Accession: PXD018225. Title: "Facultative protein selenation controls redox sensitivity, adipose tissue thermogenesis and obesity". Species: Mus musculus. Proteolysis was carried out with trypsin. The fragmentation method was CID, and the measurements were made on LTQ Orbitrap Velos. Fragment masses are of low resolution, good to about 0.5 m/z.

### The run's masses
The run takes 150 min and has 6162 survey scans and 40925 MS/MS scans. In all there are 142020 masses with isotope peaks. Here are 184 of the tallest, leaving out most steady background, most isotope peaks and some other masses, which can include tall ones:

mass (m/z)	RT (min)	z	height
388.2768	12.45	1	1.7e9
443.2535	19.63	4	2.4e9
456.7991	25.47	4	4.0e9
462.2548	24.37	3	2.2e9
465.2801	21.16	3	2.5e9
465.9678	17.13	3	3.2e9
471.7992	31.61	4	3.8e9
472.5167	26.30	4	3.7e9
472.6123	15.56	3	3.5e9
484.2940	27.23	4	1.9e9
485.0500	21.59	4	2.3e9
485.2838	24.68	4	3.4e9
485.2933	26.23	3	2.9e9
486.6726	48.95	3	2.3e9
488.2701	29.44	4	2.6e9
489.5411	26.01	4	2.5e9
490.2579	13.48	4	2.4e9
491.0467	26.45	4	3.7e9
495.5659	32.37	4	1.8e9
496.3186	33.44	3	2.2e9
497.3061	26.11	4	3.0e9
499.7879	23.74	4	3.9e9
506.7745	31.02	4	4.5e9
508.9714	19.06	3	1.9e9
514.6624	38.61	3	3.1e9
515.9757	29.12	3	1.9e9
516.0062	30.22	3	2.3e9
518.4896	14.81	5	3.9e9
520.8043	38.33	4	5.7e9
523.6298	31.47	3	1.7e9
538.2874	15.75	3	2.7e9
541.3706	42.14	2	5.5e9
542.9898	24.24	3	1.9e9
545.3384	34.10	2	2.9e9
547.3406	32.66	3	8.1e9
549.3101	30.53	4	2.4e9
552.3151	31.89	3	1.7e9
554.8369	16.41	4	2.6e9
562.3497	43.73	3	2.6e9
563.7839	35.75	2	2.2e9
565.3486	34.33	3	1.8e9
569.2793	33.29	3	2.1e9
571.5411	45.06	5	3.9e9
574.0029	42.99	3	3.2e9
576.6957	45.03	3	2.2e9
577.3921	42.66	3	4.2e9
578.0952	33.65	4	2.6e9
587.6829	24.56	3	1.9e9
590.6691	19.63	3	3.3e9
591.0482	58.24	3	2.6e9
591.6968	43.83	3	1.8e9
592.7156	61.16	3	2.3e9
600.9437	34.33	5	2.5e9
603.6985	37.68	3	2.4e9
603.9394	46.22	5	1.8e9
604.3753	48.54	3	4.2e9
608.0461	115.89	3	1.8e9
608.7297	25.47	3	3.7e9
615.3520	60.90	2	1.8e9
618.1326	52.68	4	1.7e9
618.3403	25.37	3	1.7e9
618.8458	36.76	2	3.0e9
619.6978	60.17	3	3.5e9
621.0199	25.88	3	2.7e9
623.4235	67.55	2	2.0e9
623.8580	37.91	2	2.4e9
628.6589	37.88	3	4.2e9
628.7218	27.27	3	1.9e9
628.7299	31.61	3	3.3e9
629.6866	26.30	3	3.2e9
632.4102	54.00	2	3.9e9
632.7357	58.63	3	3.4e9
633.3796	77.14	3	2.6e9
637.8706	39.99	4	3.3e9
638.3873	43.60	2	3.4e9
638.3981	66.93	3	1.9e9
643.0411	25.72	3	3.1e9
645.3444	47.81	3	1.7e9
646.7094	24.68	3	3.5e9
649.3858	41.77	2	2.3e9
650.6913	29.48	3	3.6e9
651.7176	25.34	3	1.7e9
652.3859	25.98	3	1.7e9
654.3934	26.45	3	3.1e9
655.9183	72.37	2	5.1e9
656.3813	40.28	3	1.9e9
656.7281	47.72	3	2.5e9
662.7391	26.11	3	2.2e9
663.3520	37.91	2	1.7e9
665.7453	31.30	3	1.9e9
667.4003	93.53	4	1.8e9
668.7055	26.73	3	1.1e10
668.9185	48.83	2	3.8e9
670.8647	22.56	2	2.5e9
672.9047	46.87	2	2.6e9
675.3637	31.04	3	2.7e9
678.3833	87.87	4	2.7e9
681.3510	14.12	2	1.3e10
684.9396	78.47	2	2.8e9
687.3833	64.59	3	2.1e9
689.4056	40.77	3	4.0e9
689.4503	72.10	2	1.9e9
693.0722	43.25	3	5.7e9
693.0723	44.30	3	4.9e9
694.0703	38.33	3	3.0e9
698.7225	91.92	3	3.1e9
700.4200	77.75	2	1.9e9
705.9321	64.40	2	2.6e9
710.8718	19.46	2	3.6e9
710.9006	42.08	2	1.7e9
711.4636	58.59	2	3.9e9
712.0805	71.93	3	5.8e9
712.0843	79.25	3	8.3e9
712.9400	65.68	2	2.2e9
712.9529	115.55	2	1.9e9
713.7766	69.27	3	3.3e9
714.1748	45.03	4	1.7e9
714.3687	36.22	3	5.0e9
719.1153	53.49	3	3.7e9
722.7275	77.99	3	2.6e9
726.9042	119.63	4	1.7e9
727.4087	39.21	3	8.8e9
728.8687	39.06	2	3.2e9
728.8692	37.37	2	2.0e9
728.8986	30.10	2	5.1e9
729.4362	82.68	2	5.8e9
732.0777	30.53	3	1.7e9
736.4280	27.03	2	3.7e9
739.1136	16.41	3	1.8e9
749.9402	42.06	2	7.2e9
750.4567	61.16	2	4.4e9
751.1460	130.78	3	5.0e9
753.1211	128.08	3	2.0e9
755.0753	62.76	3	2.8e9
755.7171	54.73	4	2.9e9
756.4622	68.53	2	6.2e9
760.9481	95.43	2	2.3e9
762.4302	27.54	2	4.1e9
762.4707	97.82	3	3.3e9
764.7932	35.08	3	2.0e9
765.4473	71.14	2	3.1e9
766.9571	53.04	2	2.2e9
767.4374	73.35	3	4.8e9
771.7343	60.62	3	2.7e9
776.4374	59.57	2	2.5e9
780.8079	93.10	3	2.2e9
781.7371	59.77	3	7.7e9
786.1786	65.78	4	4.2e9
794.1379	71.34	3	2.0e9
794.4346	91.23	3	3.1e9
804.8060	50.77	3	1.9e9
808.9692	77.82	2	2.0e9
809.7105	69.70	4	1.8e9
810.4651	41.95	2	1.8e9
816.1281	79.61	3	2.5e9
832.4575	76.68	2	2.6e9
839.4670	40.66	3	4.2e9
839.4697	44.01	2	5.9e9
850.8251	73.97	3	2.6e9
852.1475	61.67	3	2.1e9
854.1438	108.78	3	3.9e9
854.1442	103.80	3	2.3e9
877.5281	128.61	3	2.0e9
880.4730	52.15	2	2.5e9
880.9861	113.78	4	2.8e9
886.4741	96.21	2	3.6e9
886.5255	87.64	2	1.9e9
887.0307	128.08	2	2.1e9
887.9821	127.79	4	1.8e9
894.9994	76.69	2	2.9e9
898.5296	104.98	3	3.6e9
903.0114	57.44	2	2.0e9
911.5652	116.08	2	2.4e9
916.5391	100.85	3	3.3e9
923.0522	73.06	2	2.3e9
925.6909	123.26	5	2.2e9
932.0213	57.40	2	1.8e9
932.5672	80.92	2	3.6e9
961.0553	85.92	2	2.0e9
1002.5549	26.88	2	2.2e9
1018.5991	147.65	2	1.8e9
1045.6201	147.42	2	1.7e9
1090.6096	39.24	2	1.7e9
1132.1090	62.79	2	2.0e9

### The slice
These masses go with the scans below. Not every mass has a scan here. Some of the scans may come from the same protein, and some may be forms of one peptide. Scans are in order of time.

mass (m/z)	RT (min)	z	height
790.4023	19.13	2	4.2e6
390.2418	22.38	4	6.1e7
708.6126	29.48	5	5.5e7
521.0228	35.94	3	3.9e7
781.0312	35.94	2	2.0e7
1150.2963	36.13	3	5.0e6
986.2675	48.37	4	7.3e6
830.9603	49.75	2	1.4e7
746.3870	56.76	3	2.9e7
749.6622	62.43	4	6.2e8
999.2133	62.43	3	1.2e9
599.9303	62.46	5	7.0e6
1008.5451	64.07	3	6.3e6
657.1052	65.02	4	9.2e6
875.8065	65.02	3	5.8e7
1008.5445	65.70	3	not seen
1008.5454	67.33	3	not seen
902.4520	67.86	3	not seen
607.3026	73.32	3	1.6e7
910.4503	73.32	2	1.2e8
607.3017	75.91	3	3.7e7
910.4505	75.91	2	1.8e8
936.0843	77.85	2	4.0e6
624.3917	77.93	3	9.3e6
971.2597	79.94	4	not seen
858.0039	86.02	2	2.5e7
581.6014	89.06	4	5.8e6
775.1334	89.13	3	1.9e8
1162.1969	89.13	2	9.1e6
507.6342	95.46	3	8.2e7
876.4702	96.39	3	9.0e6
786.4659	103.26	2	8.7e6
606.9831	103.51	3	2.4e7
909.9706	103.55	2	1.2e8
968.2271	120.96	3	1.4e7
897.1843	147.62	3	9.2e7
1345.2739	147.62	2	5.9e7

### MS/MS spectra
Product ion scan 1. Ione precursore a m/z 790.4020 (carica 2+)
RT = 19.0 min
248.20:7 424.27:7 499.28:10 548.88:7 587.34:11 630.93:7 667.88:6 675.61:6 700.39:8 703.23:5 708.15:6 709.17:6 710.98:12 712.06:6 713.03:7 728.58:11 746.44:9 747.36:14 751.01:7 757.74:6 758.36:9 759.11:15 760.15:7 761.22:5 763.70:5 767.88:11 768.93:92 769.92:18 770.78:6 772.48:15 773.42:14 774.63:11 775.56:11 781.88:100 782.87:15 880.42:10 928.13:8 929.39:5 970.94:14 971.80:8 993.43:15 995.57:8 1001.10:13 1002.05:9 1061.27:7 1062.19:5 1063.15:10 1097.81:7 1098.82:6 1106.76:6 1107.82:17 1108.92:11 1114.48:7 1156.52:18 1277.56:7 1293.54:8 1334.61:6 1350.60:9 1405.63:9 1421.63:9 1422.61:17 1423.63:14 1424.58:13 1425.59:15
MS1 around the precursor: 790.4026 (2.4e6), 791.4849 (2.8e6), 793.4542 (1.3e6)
Leading candidate: (tmt)-GHYLC(nem)SVYGAR [99%]
Source protein: Dehydrogenase/reductase SDR family member 1 (Dhrs1, Q99L04)
Interpreted peaks: 424.27 b2 | 587.34 b3 | 700.39 b4 | 880.42 y7 | 993.43 y8 | 1114.48 b7 | 1156.52 y9 | 1277.56 b8 | 1293.54 y10 | 1334.61 b9 | 1405.63 b10

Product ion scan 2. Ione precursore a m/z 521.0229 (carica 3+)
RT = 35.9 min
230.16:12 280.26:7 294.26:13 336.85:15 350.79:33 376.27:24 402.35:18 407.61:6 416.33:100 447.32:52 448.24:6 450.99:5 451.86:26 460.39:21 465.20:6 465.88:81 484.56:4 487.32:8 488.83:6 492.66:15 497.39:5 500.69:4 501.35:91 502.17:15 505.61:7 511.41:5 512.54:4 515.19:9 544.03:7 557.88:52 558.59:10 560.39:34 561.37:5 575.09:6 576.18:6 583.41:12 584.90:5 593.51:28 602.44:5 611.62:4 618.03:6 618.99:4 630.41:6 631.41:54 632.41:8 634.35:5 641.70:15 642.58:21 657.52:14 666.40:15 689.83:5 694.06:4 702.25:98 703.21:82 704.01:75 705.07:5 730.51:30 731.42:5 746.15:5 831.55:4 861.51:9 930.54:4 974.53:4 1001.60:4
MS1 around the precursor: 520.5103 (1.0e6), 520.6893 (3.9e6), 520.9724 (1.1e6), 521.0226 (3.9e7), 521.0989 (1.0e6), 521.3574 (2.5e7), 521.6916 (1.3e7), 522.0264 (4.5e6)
Leading candidate: (tmt)-K(tmt)LMVALAK(tmt) [99%]
Source protein: Annexin A2 (Anxa2, P07356)
Interpreted peaks: 294.26 b1(2+) | 350.79 b2(2+) | 376.27 y1 | 416.33 b3(2+) | 447.32 y2 | 448.24 y2 13C | 465.88 b4(2+) | 501.35 b5(2+) | 515.19 precursor-18(3+) | 557.88 b6(2+) | 560.39 y3 | 561.37 y3 13C | 593.51 b7(2+) | 631.41 y4 | 632.41 y4 13C | 730.51 y5 | 731.42 y5 13C | 831.55 b3 | 861.51 y6 | 930.54 b4 | 974.53 y7 | 1001.60 b5

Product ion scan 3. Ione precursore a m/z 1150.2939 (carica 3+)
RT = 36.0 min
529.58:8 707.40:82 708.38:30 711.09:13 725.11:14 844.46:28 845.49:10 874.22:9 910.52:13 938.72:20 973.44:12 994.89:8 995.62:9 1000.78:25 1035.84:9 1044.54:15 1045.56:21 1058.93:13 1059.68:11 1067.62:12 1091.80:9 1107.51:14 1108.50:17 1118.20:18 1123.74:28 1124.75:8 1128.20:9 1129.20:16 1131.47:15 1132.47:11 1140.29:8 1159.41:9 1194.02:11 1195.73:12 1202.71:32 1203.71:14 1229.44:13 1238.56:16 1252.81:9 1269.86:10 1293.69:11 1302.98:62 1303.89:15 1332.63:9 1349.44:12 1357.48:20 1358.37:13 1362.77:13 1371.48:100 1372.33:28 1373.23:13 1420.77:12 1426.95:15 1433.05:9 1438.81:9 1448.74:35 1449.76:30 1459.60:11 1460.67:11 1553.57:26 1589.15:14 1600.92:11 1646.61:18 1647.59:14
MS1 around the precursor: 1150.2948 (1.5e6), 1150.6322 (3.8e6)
Leading candidate: (tmt)-VRVPTQPTSGPVPTTQIQEASAEHPPAVAPR with an M+1 precursor [85%] / (tmt)-VRVPTQPTSGPVPTTQIQ(deam)EASAEHPPAVAPR [5%] / (tmt)-VRVPTQPTSGPVPTTQ(deam)IQEASAEHPPAVAPR [5%]
Either deamidation, or the instrument picked a heavier isotope.
Source protein: NADH dehydrogenase (Ubiquinone) flavoprotein 3 (Ndufv3, Q91WP8)
Interpreted peaks for the first candidate: 707.40 y7 | 708.38 y7 13C | 725.11 b12(2+) | 844.46 y8 | 845.49 y8 13C | 910.52 b6 | 938.72 b16(2+) | 973.44 y9 | 994.89 b17(2+) | 1000.78 y19(2+) | 1044.54 y10 | 1058.93 b18(2+) | 1108.50 b8 | 1123.74 b19(2+) | 1131.47 y11 | 1132.47 y11 13C | 1159.41 b20(2+) | 1195.73 b9 | 1202.71 y12 or b21(2+) | 1238.56 b22(2+) | 1252.81 b10 | 1269.86 y25(2+) | 1293.69 b23-18(2+) | 1302.98 b23(2+) | 1332.63 b11-17 | 1371.48 b24(2+) | 1420.77 a12 | 1433.05 y28(2+) | 1448.74 b12 | 1449.76 b12 13C | 1459.60 y14 | 1460.67 y14 13C | 1553.57 b28(2+) | 1589.15 b29(2+)

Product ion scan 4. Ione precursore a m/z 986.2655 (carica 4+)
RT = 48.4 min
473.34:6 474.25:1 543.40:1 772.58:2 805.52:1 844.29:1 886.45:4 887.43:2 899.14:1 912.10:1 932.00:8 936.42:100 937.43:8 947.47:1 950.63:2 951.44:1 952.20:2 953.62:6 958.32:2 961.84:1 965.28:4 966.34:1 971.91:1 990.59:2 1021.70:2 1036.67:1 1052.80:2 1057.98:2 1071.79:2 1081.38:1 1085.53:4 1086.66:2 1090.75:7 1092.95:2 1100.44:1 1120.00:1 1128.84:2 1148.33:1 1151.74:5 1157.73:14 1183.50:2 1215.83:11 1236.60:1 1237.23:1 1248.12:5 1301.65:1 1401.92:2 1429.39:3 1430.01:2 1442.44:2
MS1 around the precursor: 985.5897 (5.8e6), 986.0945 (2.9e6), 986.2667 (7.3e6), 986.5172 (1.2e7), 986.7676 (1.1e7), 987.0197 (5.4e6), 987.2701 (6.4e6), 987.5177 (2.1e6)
Leading candidate: (tmt)-NSPPPSSYPSVENTGGAVAGPHPGGSLLPTDEGLPK(tmt) [90%]
Source protein: NADH dehydrogenase (Ubiquinone) flavoprotein 3 (Ndufv3, Q91WP8)
Interpreted peaks: 473.34 y2 | 474.25 y2 13C | 936.42 b17(2+) | 1085.53 y8 | 1086.66 y8 13C | 1128.84 y22(2+) | 1215.83 b23(2+) | 1429.39 b28(2+)

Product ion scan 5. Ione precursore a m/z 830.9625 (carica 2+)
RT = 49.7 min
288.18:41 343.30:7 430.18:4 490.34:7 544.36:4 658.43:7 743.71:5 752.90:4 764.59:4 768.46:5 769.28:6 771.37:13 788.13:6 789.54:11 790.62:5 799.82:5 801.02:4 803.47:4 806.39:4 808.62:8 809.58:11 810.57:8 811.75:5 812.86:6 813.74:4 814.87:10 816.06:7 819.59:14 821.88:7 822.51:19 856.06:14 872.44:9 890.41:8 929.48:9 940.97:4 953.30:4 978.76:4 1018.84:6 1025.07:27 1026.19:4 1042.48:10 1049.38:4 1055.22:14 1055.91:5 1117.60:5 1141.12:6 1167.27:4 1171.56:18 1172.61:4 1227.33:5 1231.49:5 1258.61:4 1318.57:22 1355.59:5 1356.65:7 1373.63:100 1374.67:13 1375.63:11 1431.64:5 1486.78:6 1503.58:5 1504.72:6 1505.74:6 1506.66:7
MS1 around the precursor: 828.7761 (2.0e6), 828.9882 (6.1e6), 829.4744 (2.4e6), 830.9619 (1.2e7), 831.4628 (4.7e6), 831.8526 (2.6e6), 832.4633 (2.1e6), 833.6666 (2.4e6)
Leading candidate: (tmt)-ISNNLTGLESDLR [99%]
Source protein: Torsin-3A (Tor3a, Q9ER38)
Interpreted peaks: 288.18 y2 | 343.30 b1 | 430.18 b2 | 490.34 y4 | 544.36 b3 | 658.43 b4 | 771.37 b5 | 789.54 y7 | 790.62 y7 13C | 821.88 precursor-18(2+) | 872.44 b6 | 890.41 y8 | 929.48 b7 | 1042.48 b8 | 1117.60 y10 | 1171.56 b9 | 1172.61 b9 13C | 1231.49 y11 | 1258.61 b10 | 1318.57 y12 | 1355.59 b11-18 | 1356.65 b11-17 | 1373.63 b11 | 1374.67 b11 13C | 1486.78 b12

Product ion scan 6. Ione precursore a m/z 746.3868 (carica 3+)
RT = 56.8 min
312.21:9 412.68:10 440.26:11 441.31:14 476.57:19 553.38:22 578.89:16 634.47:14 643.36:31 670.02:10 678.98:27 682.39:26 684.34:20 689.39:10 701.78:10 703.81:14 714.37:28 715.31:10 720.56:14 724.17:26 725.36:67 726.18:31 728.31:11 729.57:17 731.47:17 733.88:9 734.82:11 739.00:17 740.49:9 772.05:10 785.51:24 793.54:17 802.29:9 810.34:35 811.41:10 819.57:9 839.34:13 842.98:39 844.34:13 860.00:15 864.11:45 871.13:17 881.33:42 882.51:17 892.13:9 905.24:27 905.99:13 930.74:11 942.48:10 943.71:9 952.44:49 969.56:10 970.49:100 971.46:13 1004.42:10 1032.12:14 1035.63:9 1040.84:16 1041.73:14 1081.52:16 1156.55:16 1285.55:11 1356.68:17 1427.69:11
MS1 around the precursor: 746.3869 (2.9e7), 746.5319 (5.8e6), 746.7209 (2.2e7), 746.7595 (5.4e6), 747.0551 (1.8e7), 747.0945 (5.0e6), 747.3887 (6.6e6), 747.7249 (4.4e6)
Leading candidate: (tmt)-LC(nem)LTGQWEAAQELQHR [99%]
Source protein: 4-hydroxy-2-oxoglutarate aldolase, mitochondrial (Hoga1, Q9DCU9)
Interpreted peaks: 312.21 y2 | 440.26 y3 | 441.31 y7(2+) | 553.38 y4 | 634.47 y10(2+) or b8-18(2+) | 643.36 b8(2+) | 670.02 b9-18(2+) | 678.98 b9(2+) | 682.39 y5 | 684.34 b3 | 714.37 b10(2+) | 740.49 precursor-18(3+) | 785.51 b4 | 810.34 y6 | 811.41 y6 13C | 842.98 b12(2+) | 881.33 y7 | 882.51 y7 13C | 942.48 a6 | 952.44 y8 | 970.49 b6 | 971.46 b6 13C | 1032.12 b15(2+) | 1081.52 y9 | 1156.55 b7 | 1285.55 b8 | 1356.68 b9 | 1427.69 b10

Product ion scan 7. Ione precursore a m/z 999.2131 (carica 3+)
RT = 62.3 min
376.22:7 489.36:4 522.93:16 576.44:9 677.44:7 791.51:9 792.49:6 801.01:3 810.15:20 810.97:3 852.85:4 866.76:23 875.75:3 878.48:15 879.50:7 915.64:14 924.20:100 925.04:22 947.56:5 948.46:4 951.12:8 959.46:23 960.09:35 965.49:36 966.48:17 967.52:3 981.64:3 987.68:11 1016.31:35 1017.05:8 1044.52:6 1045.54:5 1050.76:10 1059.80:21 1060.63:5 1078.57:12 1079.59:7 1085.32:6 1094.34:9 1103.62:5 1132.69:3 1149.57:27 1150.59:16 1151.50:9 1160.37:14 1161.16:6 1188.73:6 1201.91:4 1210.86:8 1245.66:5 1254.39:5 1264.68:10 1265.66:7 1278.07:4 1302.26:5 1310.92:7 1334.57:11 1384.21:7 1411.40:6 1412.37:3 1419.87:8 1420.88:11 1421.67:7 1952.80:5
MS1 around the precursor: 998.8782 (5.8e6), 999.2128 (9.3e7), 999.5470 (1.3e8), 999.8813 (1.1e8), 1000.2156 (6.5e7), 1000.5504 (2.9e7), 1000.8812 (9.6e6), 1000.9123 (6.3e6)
Leading candidate: (tmt)-VLFRPSDATNSSNLDALSSNTSLK(tmt) [99%]
Source protein: ER membrane protein complex subunit 5 (Mmgt1, Q8K273)
Interpreted peaks: 376.22 y1 | 489.36 y2 | 522.93 b7(2+) | 576.44 y3 | 677.44 y4 | 791.51 y5 | 801.01 b13-18(2+) | 810.15 b13(2+) | 866.76 b14(2+) | 878.48 y6 | 879.50 y6 13C | 924.20 b15(2+) | 947.56 y7-18 | 959.46 b16(2+) | 965.49 y7 | 966.48 y7 13C | 1016.31 b17(2+) | 1044.52 b7 | 1045.54 b7 13C | 1050.76 b18-18(2+) | 1059.80 b18(2+) | 1078.57 y8 | 1079.59 y8 13C | 1094.34 b19-18(2+) or b19-17(2+) | 1132.69 y9-17 | 1149.57 y9 | 1150.59 y9 13C | 1160.37 b20(2+) | 1188.73 a9 | 1210.86 b21(2+) | 1254.39 b22(2+) | 1264.68 y10 | 1265.66 y10 13C | 1278.07 y22(2+) | 1310.92 b23(2+) | 1334.57 y23(2+)

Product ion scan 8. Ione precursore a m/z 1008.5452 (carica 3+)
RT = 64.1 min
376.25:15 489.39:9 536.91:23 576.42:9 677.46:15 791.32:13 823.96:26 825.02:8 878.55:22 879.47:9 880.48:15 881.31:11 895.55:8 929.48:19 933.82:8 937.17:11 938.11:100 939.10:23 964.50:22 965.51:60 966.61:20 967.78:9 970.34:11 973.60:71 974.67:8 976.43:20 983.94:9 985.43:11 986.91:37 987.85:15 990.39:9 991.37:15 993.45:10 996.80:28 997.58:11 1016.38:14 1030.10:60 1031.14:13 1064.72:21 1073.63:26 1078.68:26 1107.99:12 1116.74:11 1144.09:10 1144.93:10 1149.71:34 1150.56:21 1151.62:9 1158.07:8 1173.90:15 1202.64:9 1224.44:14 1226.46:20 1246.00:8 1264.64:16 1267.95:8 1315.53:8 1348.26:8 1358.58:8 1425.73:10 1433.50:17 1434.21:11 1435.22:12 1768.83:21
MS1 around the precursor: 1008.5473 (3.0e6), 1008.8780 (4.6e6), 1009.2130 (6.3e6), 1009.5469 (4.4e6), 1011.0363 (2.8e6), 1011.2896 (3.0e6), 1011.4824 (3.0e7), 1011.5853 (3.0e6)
Against scan 7, the neutral mass is about 28.00 Da heavier. Recurring here: that scan's y2, y3, y4, y6, y7, y8, y9 and y10. Shifted by that mass, divided by the ion's charge: scan 7's b7(2+) to 536.91, b13(2+) to 823.96, b14(2+) to 880.48, b15(2+) to 938.11, b16(2+) to 973.60.
Leading candidate: (tmt)-VLFRPS(fo)DATNSSNLDALSSNTSLK(tmt) [60%] / (tmt)-VLFRPSDATNS(fo)SNLDALSSNTSLK(tmt) [10%] / (tmt)-VLFRPSDATNSS(fo)NLDALSSNTSLK(tmt) [10%] / (tmt)-VLFRPSDAT(fo)NSSNLDALSSNTSLK(tmt) [10%]
Too few site-determining ions to place the modification firmly.
Source protein: ER membrane protein complex subunit 5 (Mmgt1, Q8K273), if the peptide is right
Interpreted peaks for the first candidate: 376.25 y1 | 489.39 y2 | 536.91 b7(2+) | 576.42 y3 | 677.46 y4 | 823.96 b13(2+) | 878.55 y6 | 879.47 y6 13C | 880.48 b14(2+) | 938.11 b15(2+) | 964.50 b16-18(2+) | 965.51 y7 | 966.61 y7 13C | 973.60 b16(2+) | 976.43 y17(2+) | 1030.10 b17(2+) | 1064.72 b18-18(2+) | 1073.63 b18(2+) | 1078.68 y8 | 1149.71 y9 | 1150.56 y9 13C | 1264.64 y10 | 1348.26 y23(2+)

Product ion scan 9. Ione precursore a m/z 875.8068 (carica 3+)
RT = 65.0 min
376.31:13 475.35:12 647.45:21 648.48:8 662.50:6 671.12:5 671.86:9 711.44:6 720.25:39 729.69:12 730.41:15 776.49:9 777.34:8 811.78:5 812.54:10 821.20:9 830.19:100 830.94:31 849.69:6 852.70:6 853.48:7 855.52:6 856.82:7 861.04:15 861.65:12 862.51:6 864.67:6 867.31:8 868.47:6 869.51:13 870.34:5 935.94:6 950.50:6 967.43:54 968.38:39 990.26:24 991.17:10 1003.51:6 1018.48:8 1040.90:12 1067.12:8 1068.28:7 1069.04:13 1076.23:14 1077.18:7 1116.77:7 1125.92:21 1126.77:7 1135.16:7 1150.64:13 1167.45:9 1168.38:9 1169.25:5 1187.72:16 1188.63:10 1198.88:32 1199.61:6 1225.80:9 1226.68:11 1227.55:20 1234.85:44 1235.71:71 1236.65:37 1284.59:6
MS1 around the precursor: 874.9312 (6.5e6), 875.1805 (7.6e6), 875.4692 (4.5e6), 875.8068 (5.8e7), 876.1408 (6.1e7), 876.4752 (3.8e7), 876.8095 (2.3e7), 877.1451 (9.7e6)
Leading candidate: (tmt)-PYTNFDAERDALNIETAVK(tmt) [99%]
Source protein: Annexin A2 (Anxa2, P07356)
Interpreted peaks: 376.31 y1 | 475.35 y2 | 647.45 y4 | 648.48 y4 13C | 662.50 b9(2+) | 720.25 b10(2+) | 730.41 y11(2+) | 776.49 y5 | 821.20 y13-18(2+) | 830.19 y13(2+) | 950.50 b6-17 | 967.43 b6 | 968.38 b6 13C | 990.26 b15(2+) | 1003.51 y7 | 1018.48 y16(2+) | 1040.90 b16(2+) | 1067.12 b17-18(2+) | 1069.04 y17(2+) | 1076.23 b17(2+) | 1116.77 y8 | 1125.92 b18(2+) | 1167.45 b8 | 1187.72 y9 | 1188.63 y9 13C

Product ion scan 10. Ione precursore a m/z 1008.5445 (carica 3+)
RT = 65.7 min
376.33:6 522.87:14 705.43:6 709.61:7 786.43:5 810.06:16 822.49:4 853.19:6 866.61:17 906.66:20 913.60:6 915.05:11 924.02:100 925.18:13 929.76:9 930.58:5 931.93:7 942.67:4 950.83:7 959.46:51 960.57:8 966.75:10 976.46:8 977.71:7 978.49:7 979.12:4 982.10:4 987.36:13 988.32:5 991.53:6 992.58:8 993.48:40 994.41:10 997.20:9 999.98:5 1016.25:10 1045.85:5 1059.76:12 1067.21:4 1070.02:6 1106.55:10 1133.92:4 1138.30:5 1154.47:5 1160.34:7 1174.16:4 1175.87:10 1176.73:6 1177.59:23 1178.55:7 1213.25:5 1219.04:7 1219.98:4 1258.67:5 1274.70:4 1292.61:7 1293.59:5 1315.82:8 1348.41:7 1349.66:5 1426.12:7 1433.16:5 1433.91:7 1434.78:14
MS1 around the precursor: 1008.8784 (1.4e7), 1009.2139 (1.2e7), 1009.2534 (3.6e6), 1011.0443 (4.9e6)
Leading candidate: (tmt)-VLFRPSDATNSSNLDALSSNTS(fo)LK(tmt) [50%] / (tmt)-VLFRPSDATNSSNLDALSSNT(fo)SLK(tmt) [25%] / (tmt)-VLFRPSDATNSSNLDALSS(fo)NTSLK(tmt) [10%]
Too few site-determining ions to place the modification firmly.
Source protein: ER membrane protein complex subunit 5 (Mmgt1, Q8K273)
Interpreted peaks for the first candidate: 376.33 y1 | 522.87 b7(2+) | 705.43 y4 | 810.06 b13(2+) | 866.61 b14(2+) | 915.05 b15-18(2+) | 924.02 b15(2+) | 959.46 b16(2+) | 976.46 y7-17 | 993.48 y7 | 994.41 y7 13C | 1016.25 b17(2+) | 1059.76 b18(2+) | 1106.55 y8 | 1177.59 y9 | 1178.55 y9 13C | 1274.70 y10-18 | 1292.61 y10 | 1293.59 y10 13C | 1315.82 b23-18(2+)

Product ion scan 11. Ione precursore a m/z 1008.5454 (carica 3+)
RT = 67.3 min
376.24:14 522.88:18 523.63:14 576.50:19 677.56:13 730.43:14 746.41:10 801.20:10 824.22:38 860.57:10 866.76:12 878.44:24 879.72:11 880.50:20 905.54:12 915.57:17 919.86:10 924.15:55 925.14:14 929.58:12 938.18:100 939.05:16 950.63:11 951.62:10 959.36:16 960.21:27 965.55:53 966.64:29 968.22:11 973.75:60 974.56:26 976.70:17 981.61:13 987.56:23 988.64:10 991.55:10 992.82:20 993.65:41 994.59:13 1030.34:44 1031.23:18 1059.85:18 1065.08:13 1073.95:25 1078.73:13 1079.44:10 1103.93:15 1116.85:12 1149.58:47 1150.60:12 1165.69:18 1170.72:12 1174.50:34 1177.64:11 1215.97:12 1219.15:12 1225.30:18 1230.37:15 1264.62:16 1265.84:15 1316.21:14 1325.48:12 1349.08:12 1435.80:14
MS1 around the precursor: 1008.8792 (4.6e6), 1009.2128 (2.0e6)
Leading candidate: (tmt)-VLFRPSDATNS(fo)SNLDALSSNTSLK(tmt) [35%] / (tmt)-VLFRPSDATNSS(fo)NLDALSSNTSLK(tmt) [35%] / (tmt)-VLFRPSDAT(fo)NSSNLDALSSNTSLK(tmt) [15%]
Too few site-determining ions to place the modification firmly.
Source protein: ER membrane protein complex subunit 5 (Mmgt1, Q8K273)
Interpreted peaks for the first candidate: 376.24 y1 | 522.88 b7(2+) | 576.50 y3 | 677.56 y4 | 746.41 y12(2+) | 824.22 b13(2+) | 860.57 y6-18 | 878.44 y6 | 880.50 b14(2+) | 929.58 b6 | 938.18 b15(2+) | 965.55 y7 | 966.64 y7 13C | 973.75 b16(2+) | 1030.34 b17(2+) | 1073.95 b18(2+) | 1078.73 y8 | 1149.58 y9 | 1150.60 y9 13C | 1174.50 b20(2+) | 1264.62 y10

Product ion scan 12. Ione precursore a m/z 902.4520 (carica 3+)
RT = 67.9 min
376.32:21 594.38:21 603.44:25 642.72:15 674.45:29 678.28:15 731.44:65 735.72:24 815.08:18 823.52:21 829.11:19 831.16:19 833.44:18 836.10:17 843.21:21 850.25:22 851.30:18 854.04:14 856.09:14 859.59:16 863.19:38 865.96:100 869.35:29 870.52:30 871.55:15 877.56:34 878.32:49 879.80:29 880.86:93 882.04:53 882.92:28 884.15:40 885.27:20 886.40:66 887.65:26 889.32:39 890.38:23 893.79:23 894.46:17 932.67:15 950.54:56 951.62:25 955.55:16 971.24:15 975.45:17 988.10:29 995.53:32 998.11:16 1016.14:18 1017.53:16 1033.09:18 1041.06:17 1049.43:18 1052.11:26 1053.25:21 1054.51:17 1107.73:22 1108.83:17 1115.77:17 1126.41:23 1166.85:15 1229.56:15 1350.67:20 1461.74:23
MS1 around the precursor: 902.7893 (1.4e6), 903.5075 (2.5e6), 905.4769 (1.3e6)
Leading candidate: (tmt)-C(nem)EHDGVMTGAN(deam)GEVSFINIK(tmt) [95%]
Source protein: Eukaryotic translation initiation factor 3 subunit D (Eif3d, O70194)
Interpreted peaks: 376.32 y1 | 603.44 y3 | 642.72 b9(2+) | 678.28 b10(2+) | 735.72 b11(2+) | 829.11 b13(2+) | 856.09 y14(2+) | 863.19 y5 | 869.35 b14-18(2+) | 878.32 b14(2+) | 950.54 y6 | 951.62 y6 13C | 995.53 b16(2+) or b6 | 1049.43 y7 | 1052.11 b17(2+) | 1126.41 b7 | 1350.67 y10

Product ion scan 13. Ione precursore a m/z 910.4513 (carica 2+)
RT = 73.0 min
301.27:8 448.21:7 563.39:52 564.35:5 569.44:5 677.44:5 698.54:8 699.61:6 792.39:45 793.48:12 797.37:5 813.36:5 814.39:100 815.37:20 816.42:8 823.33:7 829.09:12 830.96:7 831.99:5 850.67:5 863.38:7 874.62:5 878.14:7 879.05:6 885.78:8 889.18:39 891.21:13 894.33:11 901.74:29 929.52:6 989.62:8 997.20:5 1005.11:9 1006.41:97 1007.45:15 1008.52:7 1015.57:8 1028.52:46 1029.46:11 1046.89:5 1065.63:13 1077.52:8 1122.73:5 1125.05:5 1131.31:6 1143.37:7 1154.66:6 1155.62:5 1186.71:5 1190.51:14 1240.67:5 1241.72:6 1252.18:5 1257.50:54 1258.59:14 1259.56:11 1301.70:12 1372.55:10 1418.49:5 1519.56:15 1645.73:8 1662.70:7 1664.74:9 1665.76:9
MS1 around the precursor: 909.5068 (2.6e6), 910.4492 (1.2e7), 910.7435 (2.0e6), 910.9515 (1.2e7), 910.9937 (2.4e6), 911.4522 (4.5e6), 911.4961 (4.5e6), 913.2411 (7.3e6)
Leading candidate: (tmt)-AFDNDVDALC(nem)NLR [99%]
Source protein: Propionyl-CoA carboxylase beta chain, mitochondrial (Pccb, Q99MN9)
Interpreted peaks: 301.27 b1 | 448.21 b2 | 563.39 b3 | 564.35 b3 13C | 677.44 b4 | 792.39 b5 | 793.48 b5 13C | 797.37 y6-17 | 814.39 y6 | 815.37 y6 13C | 863.38 a6 | 929.52 y7 | 1006.41 b7 | 1007.45 b7 13C | 1028.52 y8 | 1029.46 y8 13C | 1077.52 b8 | 1143.37 y9 | 1190.51 b9 | 1257.50 y10 | 1258.59 y10 13C | 1372.55 y11 | 1418.49 b10 | 1519.56 y12 | 1645.73 b12

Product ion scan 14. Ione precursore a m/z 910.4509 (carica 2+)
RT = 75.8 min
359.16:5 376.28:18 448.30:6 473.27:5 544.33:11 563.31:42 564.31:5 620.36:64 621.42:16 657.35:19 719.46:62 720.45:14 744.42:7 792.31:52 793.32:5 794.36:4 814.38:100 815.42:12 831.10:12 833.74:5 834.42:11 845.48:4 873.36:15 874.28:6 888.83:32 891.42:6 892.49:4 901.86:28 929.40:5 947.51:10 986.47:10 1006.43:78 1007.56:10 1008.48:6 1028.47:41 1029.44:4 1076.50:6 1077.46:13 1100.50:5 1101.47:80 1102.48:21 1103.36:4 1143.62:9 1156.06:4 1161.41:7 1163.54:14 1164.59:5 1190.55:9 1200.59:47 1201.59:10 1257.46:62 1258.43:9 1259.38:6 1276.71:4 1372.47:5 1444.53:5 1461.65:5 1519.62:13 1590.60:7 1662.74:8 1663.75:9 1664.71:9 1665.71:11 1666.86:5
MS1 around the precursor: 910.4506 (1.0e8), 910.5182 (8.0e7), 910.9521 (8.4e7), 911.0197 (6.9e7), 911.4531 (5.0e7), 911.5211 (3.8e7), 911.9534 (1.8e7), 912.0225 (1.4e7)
Same precursor as scan 13, but 3 min later. Shared peaks include that scan's b9, y6, y7, y8, y9, y10, y11 and y12.
Leading candidate: (tmt)-AFDNDVDALC(nem)NLR [99%]
Source protein: Propionyl-CoA carboxylase beta chain, mitochondrial (Pccb, Q99MN9)
Interpreted peaks: 448.30 b2 | 563.31 b3 | 564.31 b3 13C | 620.36 y10-18(2+) | 792.31 b5 | 793.32 b5 13C | 814.38 y6 | 815.42 y6 13C | 873.36 b6-18 | 891.42 b6 | 929.40 y7 | 1006.43 b7 | 1007.56 b7 13C | 1028.47 y8 | 1029.44 y8 13C | 1077.46 b8 | 1143.62 y9 | 1190.55 b9 | 1257.46 y10 | 1258.43 y10 13C | 1372.47 y11 | 1519.62 y12

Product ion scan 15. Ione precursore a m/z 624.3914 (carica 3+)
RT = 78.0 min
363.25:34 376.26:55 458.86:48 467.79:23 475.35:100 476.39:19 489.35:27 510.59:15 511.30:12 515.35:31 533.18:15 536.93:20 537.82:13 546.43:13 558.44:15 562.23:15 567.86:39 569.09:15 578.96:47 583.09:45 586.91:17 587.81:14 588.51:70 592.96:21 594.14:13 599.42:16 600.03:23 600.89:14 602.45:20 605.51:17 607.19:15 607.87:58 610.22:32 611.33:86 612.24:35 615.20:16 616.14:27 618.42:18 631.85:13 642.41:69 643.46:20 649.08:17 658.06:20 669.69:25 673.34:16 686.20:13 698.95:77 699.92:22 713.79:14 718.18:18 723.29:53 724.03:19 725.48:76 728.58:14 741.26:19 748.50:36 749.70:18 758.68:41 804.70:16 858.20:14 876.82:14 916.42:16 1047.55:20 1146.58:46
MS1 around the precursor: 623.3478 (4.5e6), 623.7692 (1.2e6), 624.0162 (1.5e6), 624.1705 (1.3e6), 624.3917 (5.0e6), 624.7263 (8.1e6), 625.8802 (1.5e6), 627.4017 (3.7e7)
Leading candidate: (tmt)-GITGFQTLVHLVK(tmt) [99%]
Source protein: Proton-coupled amino acid transporter 2 (Slc36a2, Q8BHK3)
Interpreted peaks: 363.25 y4(2+) | 376.26 y1 | 458.86 b7-18(2+) | 467.79 b7(2+) | 475.35 y2 | 476.39 y2 13C | 515.35 b8-18(2+) | 558.44 b4 | 588.51 y3 | 618.42 precursor-18(3+) | 642.41 b10(2+) | 686.20 y10(2+) | 698.95 b11(2+) | 725.48 y4 | 748.50 b12(2+) | 1047.55 b8 | 1146.58 b9

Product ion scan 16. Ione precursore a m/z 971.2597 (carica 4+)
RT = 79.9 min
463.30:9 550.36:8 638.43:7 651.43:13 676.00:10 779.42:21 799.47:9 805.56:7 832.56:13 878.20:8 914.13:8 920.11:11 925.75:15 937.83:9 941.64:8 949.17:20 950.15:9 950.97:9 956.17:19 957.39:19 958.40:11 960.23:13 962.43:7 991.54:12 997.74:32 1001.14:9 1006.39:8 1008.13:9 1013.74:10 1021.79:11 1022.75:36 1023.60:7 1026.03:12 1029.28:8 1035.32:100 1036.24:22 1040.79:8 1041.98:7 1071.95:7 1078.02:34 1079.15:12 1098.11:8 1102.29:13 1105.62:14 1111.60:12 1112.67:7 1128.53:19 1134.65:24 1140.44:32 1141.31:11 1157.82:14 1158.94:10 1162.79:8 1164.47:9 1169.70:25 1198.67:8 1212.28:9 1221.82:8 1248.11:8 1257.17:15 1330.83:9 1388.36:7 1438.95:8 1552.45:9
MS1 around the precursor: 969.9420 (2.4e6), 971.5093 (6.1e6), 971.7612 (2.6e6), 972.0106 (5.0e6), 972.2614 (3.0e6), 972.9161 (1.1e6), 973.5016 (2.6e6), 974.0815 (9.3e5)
Leading candidate: (tmt)-K(tmt)GDVVHC(nem)WYTGTLPDGTVFDTNIQTSSK(tmt) [99%]
Source protein: Peptidyl-prolyl cis-trans isomerase FKBP3 (Fkbp3, Q62446)
Interpreted peaks: 463.30 y2 | 550.36 y3 | 651.43 y4 | 779.42 y5 | 920.11 y15(2+) | 997.74 b22(3+) | 1006.39 y7 | 1022.75 b13(2+) | 1035.32 b23(3+) | 1078.02 b24(3+) | 1128.53 b15(2+) | 1169.70 b27(3+) | 1198.67 b17-18(2+) | 1248.11 b18-18(2+) | 1257.17 b18(2+) | 1330.83 b19(2+) | 1388.36 b20(2+) | 1438.95 b21(2+) | 1552.45 b23(2+)

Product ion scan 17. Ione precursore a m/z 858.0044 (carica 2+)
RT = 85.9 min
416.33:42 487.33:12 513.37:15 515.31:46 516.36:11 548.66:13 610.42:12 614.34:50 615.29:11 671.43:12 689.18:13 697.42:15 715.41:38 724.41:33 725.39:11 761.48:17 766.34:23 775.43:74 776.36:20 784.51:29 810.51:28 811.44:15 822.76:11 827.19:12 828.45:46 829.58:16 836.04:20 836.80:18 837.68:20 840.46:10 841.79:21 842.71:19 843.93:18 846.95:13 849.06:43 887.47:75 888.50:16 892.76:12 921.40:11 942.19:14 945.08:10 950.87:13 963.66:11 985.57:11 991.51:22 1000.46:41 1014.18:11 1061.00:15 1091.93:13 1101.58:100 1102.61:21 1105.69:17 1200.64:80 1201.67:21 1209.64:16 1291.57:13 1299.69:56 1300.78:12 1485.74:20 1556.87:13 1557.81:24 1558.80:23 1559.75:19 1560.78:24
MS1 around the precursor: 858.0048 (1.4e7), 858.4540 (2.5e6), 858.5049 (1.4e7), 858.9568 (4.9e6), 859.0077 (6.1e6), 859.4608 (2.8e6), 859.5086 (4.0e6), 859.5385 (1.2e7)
Leading candidate: (tmt)-WVVTLYNSK(tmt)F [99%]
Source protein: Dehydrogenase/reductase SDR family member 1 (Dhrs1, Q99L04)
Interpreted peaks: 416.33 b1 | 487.33 a2 | 515.31 b2 | 516.36 b2 13C | 610.42 y3 | 614.34 b3 | 615.29 b3 13C | 697.42 b4-18 | 715.41 b4 | 724.41 y4 | 725.39 y4 13C | 775.43 b9(2+) | 810.51 b5-18 | 811.44 b5-18 13C | 828.45 b5 | 829.58 b5 13C | 849.06 precursor-18(2+) | 887.47 y5 | 888.50 y5 13C | 991.51 b6 | 1000.46 y6 | 1101.58 y7 | 1102.61 y7 13C | 1105.69 b7 | 1200.64 y8 | 1201.67 y8 13C | 1299.69 y9 | 1300.78 y9 13C

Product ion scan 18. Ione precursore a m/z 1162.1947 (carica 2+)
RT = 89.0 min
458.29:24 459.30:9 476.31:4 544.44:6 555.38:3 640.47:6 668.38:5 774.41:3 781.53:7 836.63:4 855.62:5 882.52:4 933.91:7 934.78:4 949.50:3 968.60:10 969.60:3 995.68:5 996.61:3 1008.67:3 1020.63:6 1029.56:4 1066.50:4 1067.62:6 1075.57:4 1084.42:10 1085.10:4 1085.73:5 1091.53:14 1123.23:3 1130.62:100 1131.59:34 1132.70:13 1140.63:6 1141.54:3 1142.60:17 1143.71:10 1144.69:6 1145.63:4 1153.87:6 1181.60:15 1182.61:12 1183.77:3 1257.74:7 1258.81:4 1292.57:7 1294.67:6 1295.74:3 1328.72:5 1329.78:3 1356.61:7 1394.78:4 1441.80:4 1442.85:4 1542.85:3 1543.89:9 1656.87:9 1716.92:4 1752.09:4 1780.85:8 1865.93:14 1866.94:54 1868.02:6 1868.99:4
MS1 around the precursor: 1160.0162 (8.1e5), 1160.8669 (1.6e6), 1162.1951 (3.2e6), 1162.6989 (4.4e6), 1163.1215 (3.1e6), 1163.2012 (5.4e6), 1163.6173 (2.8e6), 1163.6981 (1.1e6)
Leading candidate: (tmt)-GGPNIITLADIVK(tmt)DPVSR [99%]
Source protein: Casein kinase II subunit alpha (Csnk2a1, Q60737)
Interpreted peaks: 458.29 y4 | 459.30 y4 13C | 640.47 a5 | 668.38 b5 | 781.53 b6 | 882.52 b7 | 995.68 b8 | 996.61 b8 13C | 1029.56 y7 | 1066.50 b9 | 1142.60 y8 | 1143.71 y8 13C | 1181.60 b10 | 1182.61 b10 13C | 1257.74 y9 | 1258.81 y9 13C | 1294.67 b11 | 1295.74 b11 13C | 1328.72 y10 | 1329.78 y10 13C | 1441.80 y11 | 1442.85 y11 13C | 1542.85 y12 | 1752.09 y14-17 | 1865.93 b14 or y15-17

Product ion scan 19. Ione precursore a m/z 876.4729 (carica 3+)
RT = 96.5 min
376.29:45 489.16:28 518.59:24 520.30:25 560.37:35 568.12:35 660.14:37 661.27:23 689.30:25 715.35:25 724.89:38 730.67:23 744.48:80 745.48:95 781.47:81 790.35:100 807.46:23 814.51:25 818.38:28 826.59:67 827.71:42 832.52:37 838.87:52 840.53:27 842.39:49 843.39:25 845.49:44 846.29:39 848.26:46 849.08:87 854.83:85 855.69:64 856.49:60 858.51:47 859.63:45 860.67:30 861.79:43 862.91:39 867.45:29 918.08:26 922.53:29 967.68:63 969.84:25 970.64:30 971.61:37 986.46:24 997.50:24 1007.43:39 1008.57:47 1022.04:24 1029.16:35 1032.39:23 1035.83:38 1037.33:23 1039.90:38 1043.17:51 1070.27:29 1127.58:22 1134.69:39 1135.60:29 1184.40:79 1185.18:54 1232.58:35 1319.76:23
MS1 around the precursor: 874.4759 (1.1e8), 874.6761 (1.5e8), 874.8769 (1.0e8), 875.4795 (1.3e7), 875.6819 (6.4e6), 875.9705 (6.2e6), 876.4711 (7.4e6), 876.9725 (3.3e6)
Leading candidate: no confident match

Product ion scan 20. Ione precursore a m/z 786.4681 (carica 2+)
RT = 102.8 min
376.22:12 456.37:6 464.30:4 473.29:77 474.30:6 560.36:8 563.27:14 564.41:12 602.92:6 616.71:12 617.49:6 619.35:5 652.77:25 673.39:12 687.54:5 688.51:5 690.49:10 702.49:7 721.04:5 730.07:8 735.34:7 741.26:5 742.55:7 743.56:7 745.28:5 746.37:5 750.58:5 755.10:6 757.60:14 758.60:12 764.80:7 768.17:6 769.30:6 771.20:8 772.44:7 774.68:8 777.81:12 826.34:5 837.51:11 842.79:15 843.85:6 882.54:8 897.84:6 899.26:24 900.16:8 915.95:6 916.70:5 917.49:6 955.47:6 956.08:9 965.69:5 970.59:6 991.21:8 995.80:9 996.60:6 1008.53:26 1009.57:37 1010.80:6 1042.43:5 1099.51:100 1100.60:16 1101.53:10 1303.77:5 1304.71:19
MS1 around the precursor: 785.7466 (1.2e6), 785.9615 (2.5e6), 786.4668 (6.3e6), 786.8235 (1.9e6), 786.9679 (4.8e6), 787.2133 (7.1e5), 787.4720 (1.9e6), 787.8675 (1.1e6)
Leading candidate: (tmt)-LLYAFFDPK(tmt) [99%]
Source protein: Oligophrenin-1 (Ophn1, Q99J31)
Interpreted peaks: 376.22 y1 | 473.29 y2 | 474.30 y2 13C | 619.35 b3 | 690.49 b4 | 735.34 y4 | 837.51 b5 | 882.54 y5 | 1099.51 b7 | 1100.60 b7 13C

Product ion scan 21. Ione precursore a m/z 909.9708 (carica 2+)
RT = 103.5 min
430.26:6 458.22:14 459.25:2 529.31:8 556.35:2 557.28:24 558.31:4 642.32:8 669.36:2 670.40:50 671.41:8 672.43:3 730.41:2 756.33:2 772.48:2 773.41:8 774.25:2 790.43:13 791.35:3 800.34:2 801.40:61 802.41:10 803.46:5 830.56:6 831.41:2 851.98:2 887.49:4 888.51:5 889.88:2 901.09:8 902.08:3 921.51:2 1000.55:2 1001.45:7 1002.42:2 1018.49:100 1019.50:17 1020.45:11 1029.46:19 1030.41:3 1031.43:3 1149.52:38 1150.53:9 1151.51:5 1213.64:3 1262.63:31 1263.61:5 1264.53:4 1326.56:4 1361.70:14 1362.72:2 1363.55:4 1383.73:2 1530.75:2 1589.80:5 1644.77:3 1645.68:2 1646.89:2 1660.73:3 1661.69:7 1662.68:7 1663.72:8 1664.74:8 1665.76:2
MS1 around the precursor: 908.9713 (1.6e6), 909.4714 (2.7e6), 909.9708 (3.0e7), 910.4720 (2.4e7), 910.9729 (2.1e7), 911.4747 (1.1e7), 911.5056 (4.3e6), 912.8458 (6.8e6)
Leading candidate: (tmt)-C(nem)VLMPMPSLGFNR [99%]
Source protein: Protein YIPF4 (Yipf4, Q8C407)
Interpreted peaks: 430.26 a1 | 458.22 b1 | 459.25 b1 13C | 529.31 a2 | 557.28 b2 | 558.31 b2 13C | 642.32 a3 | 670.40 b3 | 671.41 b3 13C | 772.48 y7-18 | 790.43 y7 | 791.35 y7 13C | 801.40 b4 | 802.41 b4 13C | 901.09 precursor-18(2+) | 921.51 y8 | 1000.55 y9-18 | 1018.49 y9 | 1019.50 y9 13C | 1029.46 b6 | 1030.41 b6 13C | 1149.52 y10 | 1150.53 y10 13C | 1213.64 b8 | 1262.63 y11 | 1263.61 y11 13C | 1326.56 b9 | 1361.70 y12 | 1362.72 y12 13C | 1383.73 b10 | 1530.75 b11 | 1644.77 b12 | 1645.68 b12 13C

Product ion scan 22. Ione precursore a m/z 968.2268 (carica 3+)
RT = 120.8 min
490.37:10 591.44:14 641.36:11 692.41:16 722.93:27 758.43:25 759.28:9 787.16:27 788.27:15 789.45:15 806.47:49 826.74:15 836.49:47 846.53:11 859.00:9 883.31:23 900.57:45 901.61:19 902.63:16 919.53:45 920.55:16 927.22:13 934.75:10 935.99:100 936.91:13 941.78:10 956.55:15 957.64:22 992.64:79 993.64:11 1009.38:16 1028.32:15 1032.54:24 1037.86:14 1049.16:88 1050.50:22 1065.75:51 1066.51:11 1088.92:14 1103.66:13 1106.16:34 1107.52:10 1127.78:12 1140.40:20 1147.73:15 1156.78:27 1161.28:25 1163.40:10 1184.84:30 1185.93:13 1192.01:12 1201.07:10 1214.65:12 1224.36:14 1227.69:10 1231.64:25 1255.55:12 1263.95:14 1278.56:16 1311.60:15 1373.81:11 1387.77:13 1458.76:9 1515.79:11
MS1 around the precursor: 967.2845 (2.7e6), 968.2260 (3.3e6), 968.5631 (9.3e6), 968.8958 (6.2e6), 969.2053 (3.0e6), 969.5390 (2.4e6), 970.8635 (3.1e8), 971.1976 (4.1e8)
Leading candidate: (tmt)-GRLDVLVNNAYAGVQAILNTTNK(tmt) [99%]
Source protein: Dehydrogenase/reductase SDR family member 1 (Dhrs1, Q99L04)
Interpreted peaks: 490.37 y2 | 591.44 y3 | 641.36 b10(2+) | 692.41 y4 | 722.93 b11(2+) | 758.43 b12(2+) | 787.16 b13(2+) | 789.45 y5-17 | 806.47 y5 | 836.49 b14(2+) | 883.31 b6 | 900.57 b15(2+) | 919.53 y6 | 920.55 y6 13C | 935.99 b16(2+) | 992.64 b17(2+) | 1032.54 y7 | 1049.16 b18(2+) | 1103.66 y8 | 1106.16 b19(2+) | 1147.73 b20-18(2+) | 1156.78 b20(2+) | 1214.65 y9-17 | 1231.64 y9 | 1387.77 y11 | 1458.76 y12 | 1515.79 b12

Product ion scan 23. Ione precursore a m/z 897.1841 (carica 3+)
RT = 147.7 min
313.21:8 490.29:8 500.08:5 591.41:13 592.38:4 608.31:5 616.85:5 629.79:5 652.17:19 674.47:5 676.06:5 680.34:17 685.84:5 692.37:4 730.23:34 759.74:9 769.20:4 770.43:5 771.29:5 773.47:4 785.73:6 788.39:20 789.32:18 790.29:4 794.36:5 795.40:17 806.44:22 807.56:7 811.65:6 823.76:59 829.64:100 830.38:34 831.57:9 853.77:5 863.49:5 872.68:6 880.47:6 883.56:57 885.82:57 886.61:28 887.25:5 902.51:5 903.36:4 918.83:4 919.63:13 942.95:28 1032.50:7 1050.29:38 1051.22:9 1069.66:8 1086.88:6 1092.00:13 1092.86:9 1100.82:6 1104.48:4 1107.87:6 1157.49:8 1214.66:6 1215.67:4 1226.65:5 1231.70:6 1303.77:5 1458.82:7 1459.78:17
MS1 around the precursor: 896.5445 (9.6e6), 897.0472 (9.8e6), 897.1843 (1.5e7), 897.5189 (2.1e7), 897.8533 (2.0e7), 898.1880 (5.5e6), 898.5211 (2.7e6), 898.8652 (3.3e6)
Relative to scan 22, this peptide measures about 213.13 Da lighter. Shared peaks include scan 22's y2, y3, y4, y5, y6 and y7. Shifted by that mass, divided by the ion's charge: scan 22's b12(2+) to 652.17 (b10(2+) here), b13(2+) to 680.34 (b11(2+) here), b16(2+) to 829.64 (b14(2+) here), b17(2+) to 885.82 (b15(2+) here), b18(2+) to 942.95 (b16(2+) here).
Leading candidate: (tmt)-LDVLVNNAYAGVQAILNTTNK(tmt) [99%]
Source protein: Dehydrogenase/reductase SDR family member 1 (Dhrs1, Q99L04)
Interpreted peaks: 490.29 y2 | 591.41 y3 | 592.38 y3 13C | 652.17 b10(2+) | 674.47 y4-18 | 680.34 b11(2+) | 692.37 y4 | 730.23 y12(2+) or b12(2+) | 788.39 y5-18 | 806.44 y5 | 807.56 y5 13C | 811.65 y13(2+) | 829.64 b14(2+) | 883.56 b6 | 885.82 b15(2+) | 902.51 y6-17 | 919.63 y6 | 942.95 b16(2+) | 1032.50 y7 | 1050.29 b18(2+) | 1100.82 b19(2+)

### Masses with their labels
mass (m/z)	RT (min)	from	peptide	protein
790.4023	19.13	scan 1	(tmt)-GHYLC(nem)SVYGAR	Dhrs1
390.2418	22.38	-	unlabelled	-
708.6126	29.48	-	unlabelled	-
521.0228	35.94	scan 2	(tmt)-K(tmt)LMVALAK(tmt)	Anxa2
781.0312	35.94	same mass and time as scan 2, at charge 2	(tmt)-K(tmt)LMVALAK(tmt)	Anxa2
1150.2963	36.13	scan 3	(tmt)-VRVPTQPTSGPVPTTQIQEASAEHPPAVAPR with an M+1 precursor	Ndufv3
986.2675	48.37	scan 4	(tmt)-NSPPPSSYPSVENTGGAVAGPHPGGSLLPTDEGLPK(tmt)	Ndufv3
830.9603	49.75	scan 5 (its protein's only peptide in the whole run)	(tmt)-ISNNLTGLESDLR	Tor3a (rests on one peptide)
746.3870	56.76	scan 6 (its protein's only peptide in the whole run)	(tmt)-LC(nem)LTGQWEAAQELQHR	Hoga1 (rests on one peptide)
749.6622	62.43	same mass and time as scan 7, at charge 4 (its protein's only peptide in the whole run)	(tmt)-VLFRPSDATNSSNLDALSSNTSLK(tmt)	Mmgt1 (rests on one peptide)
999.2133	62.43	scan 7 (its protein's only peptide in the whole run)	(tmt)-VLFRPSDATNSSNLDALSSNTSLK(tmt)	Mmgt1 (rests on one peptide)
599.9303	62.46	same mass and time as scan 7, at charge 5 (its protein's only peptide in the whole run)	(tmt)-VLFRPSDATNSSNLDALSSNTSLK(tmt)	Mmgt1 (rests on one peptide)
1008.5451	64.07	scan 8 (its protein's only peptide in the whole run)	(tmt)-VLFRPS(fo)DATNSSNLDALSSNTSLK(tmt) (uncertain)	Mmgt1, if the peptide is right (rests on one peptide)
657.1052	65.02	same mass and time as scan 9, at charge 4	(tmt)-PYTNFDAERDALNIETAVK(tmt)	Anxa2
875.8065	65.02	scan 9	(tmt)-PYTNFDAERDALNIETAVK(tmt)	Anxa2
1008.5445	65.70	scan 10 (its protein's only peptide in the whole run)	(tmt)-VLFRPSDATNSSNLDALSSNTS(fo)LK(tmt) (site uncertain)	Mmgt1 (rests on one peptide)
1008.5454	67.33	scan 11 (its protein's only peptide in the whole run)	(tmt)-VLFRPSDATNS(fo)SNLDALSSNTSLK(tmt) (site uncertain)	Mmgt1 (rests on one peptide)
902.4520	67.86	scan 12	(tmt)-C(nem)EHDGVMTGAN(deam)GEVSFINIK(tmt)	Eif3d
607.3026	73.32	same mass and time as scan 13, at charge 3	(tmt)-AFDNDVDALC(nem)NLR	Pccb
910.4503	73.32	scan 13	(tmt)-AFDNDVDALC(nem)NLR	Pccb
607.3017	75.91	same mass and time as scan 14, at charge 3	(tmt)-AFDNDVDALC(nem)NLR	Pccb
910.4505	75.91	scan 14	(tmt)-AFDNDVDALC(nem)NLR	Pccb
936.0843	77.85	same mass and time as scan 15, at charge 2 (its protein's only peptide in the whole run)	(tmt)-GITGFQTLVHLVK(tmt)	Slc36a2 (rests on one peptide)
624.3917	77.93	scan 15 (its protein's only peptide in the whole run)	(tmt)-GITGFQTLVHLVK(tmt)	Slc36a2 (rests on one peptide)
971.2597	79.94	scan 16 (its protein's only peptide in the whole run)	(tmt)-K(tmt)GDVVHC(nem)WYTGTLPDGTVFDTNIQTSSK(tmt)	Fkbp3 (rests on one peptide)
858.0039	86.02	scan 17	(tmt)-WVVTLYNSK(tmt)F	Dhrs1
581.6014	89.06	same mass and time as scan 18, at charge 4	(tmt)-GGPNIITLADIVK(tmt)DPVSR	Csnk2a1
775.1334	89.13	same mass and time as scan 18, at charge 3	(tmt)-GGPNIITLADIVK(tmt)DPVSR	Csnk2a1
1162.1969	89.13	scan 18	(tmt)-GGPNIITLADIVK(tmt)DPVSR	Csnk2a1
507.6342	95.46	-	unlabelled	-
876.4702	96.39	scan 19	unlabelled	-
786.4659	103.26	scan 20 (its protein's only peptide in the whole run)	(tmt)-LLYAFFDPK(tmt)	Ophn1 (rests on one peptide)
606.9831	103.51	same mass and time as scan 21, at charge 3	(tmt)-C(nem)VLMPMPSLGFNR	Yipf4
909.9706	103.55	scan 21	(tmt)-C(nem)VLMPMPSLGFNR	Yipf4
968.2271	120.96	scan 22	(tmt)-GRLDVLVNNAYAGVQAILNTTNK(tmt)	Dhrs1
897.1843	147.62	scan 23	(tmt)-LDVLVNNAYAGVQAILNTTNK(tmt)	Dhrs1
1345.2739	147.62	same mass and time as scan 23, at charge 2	(tmt)-LDVLVNNAYAGVQAILNTTNK(tmt)	Dhrs1

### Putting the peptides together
- Scans 1, 17, 22 and 23: 4 peptides of Dehydrogenase/reductase SDR family member 1 (Dhrs1, Q99L04). These scans cover residues 84-106, 126-136 and 304-313 of its 313 residues.
- Scans 2 and 9: 2 peptides of Annexin A2 (Anxa2, P07356). These scans cover residues 29-47 and 169-176 of its 339 residues.
- Scans 3 and 4: 2 peptides of NADH dehydrogenase (Ubiquinone) flavoprotein 3 (Ndufv3, Q91WP8). These scans cover residues 79-114 and 296-326 of its 469 residues.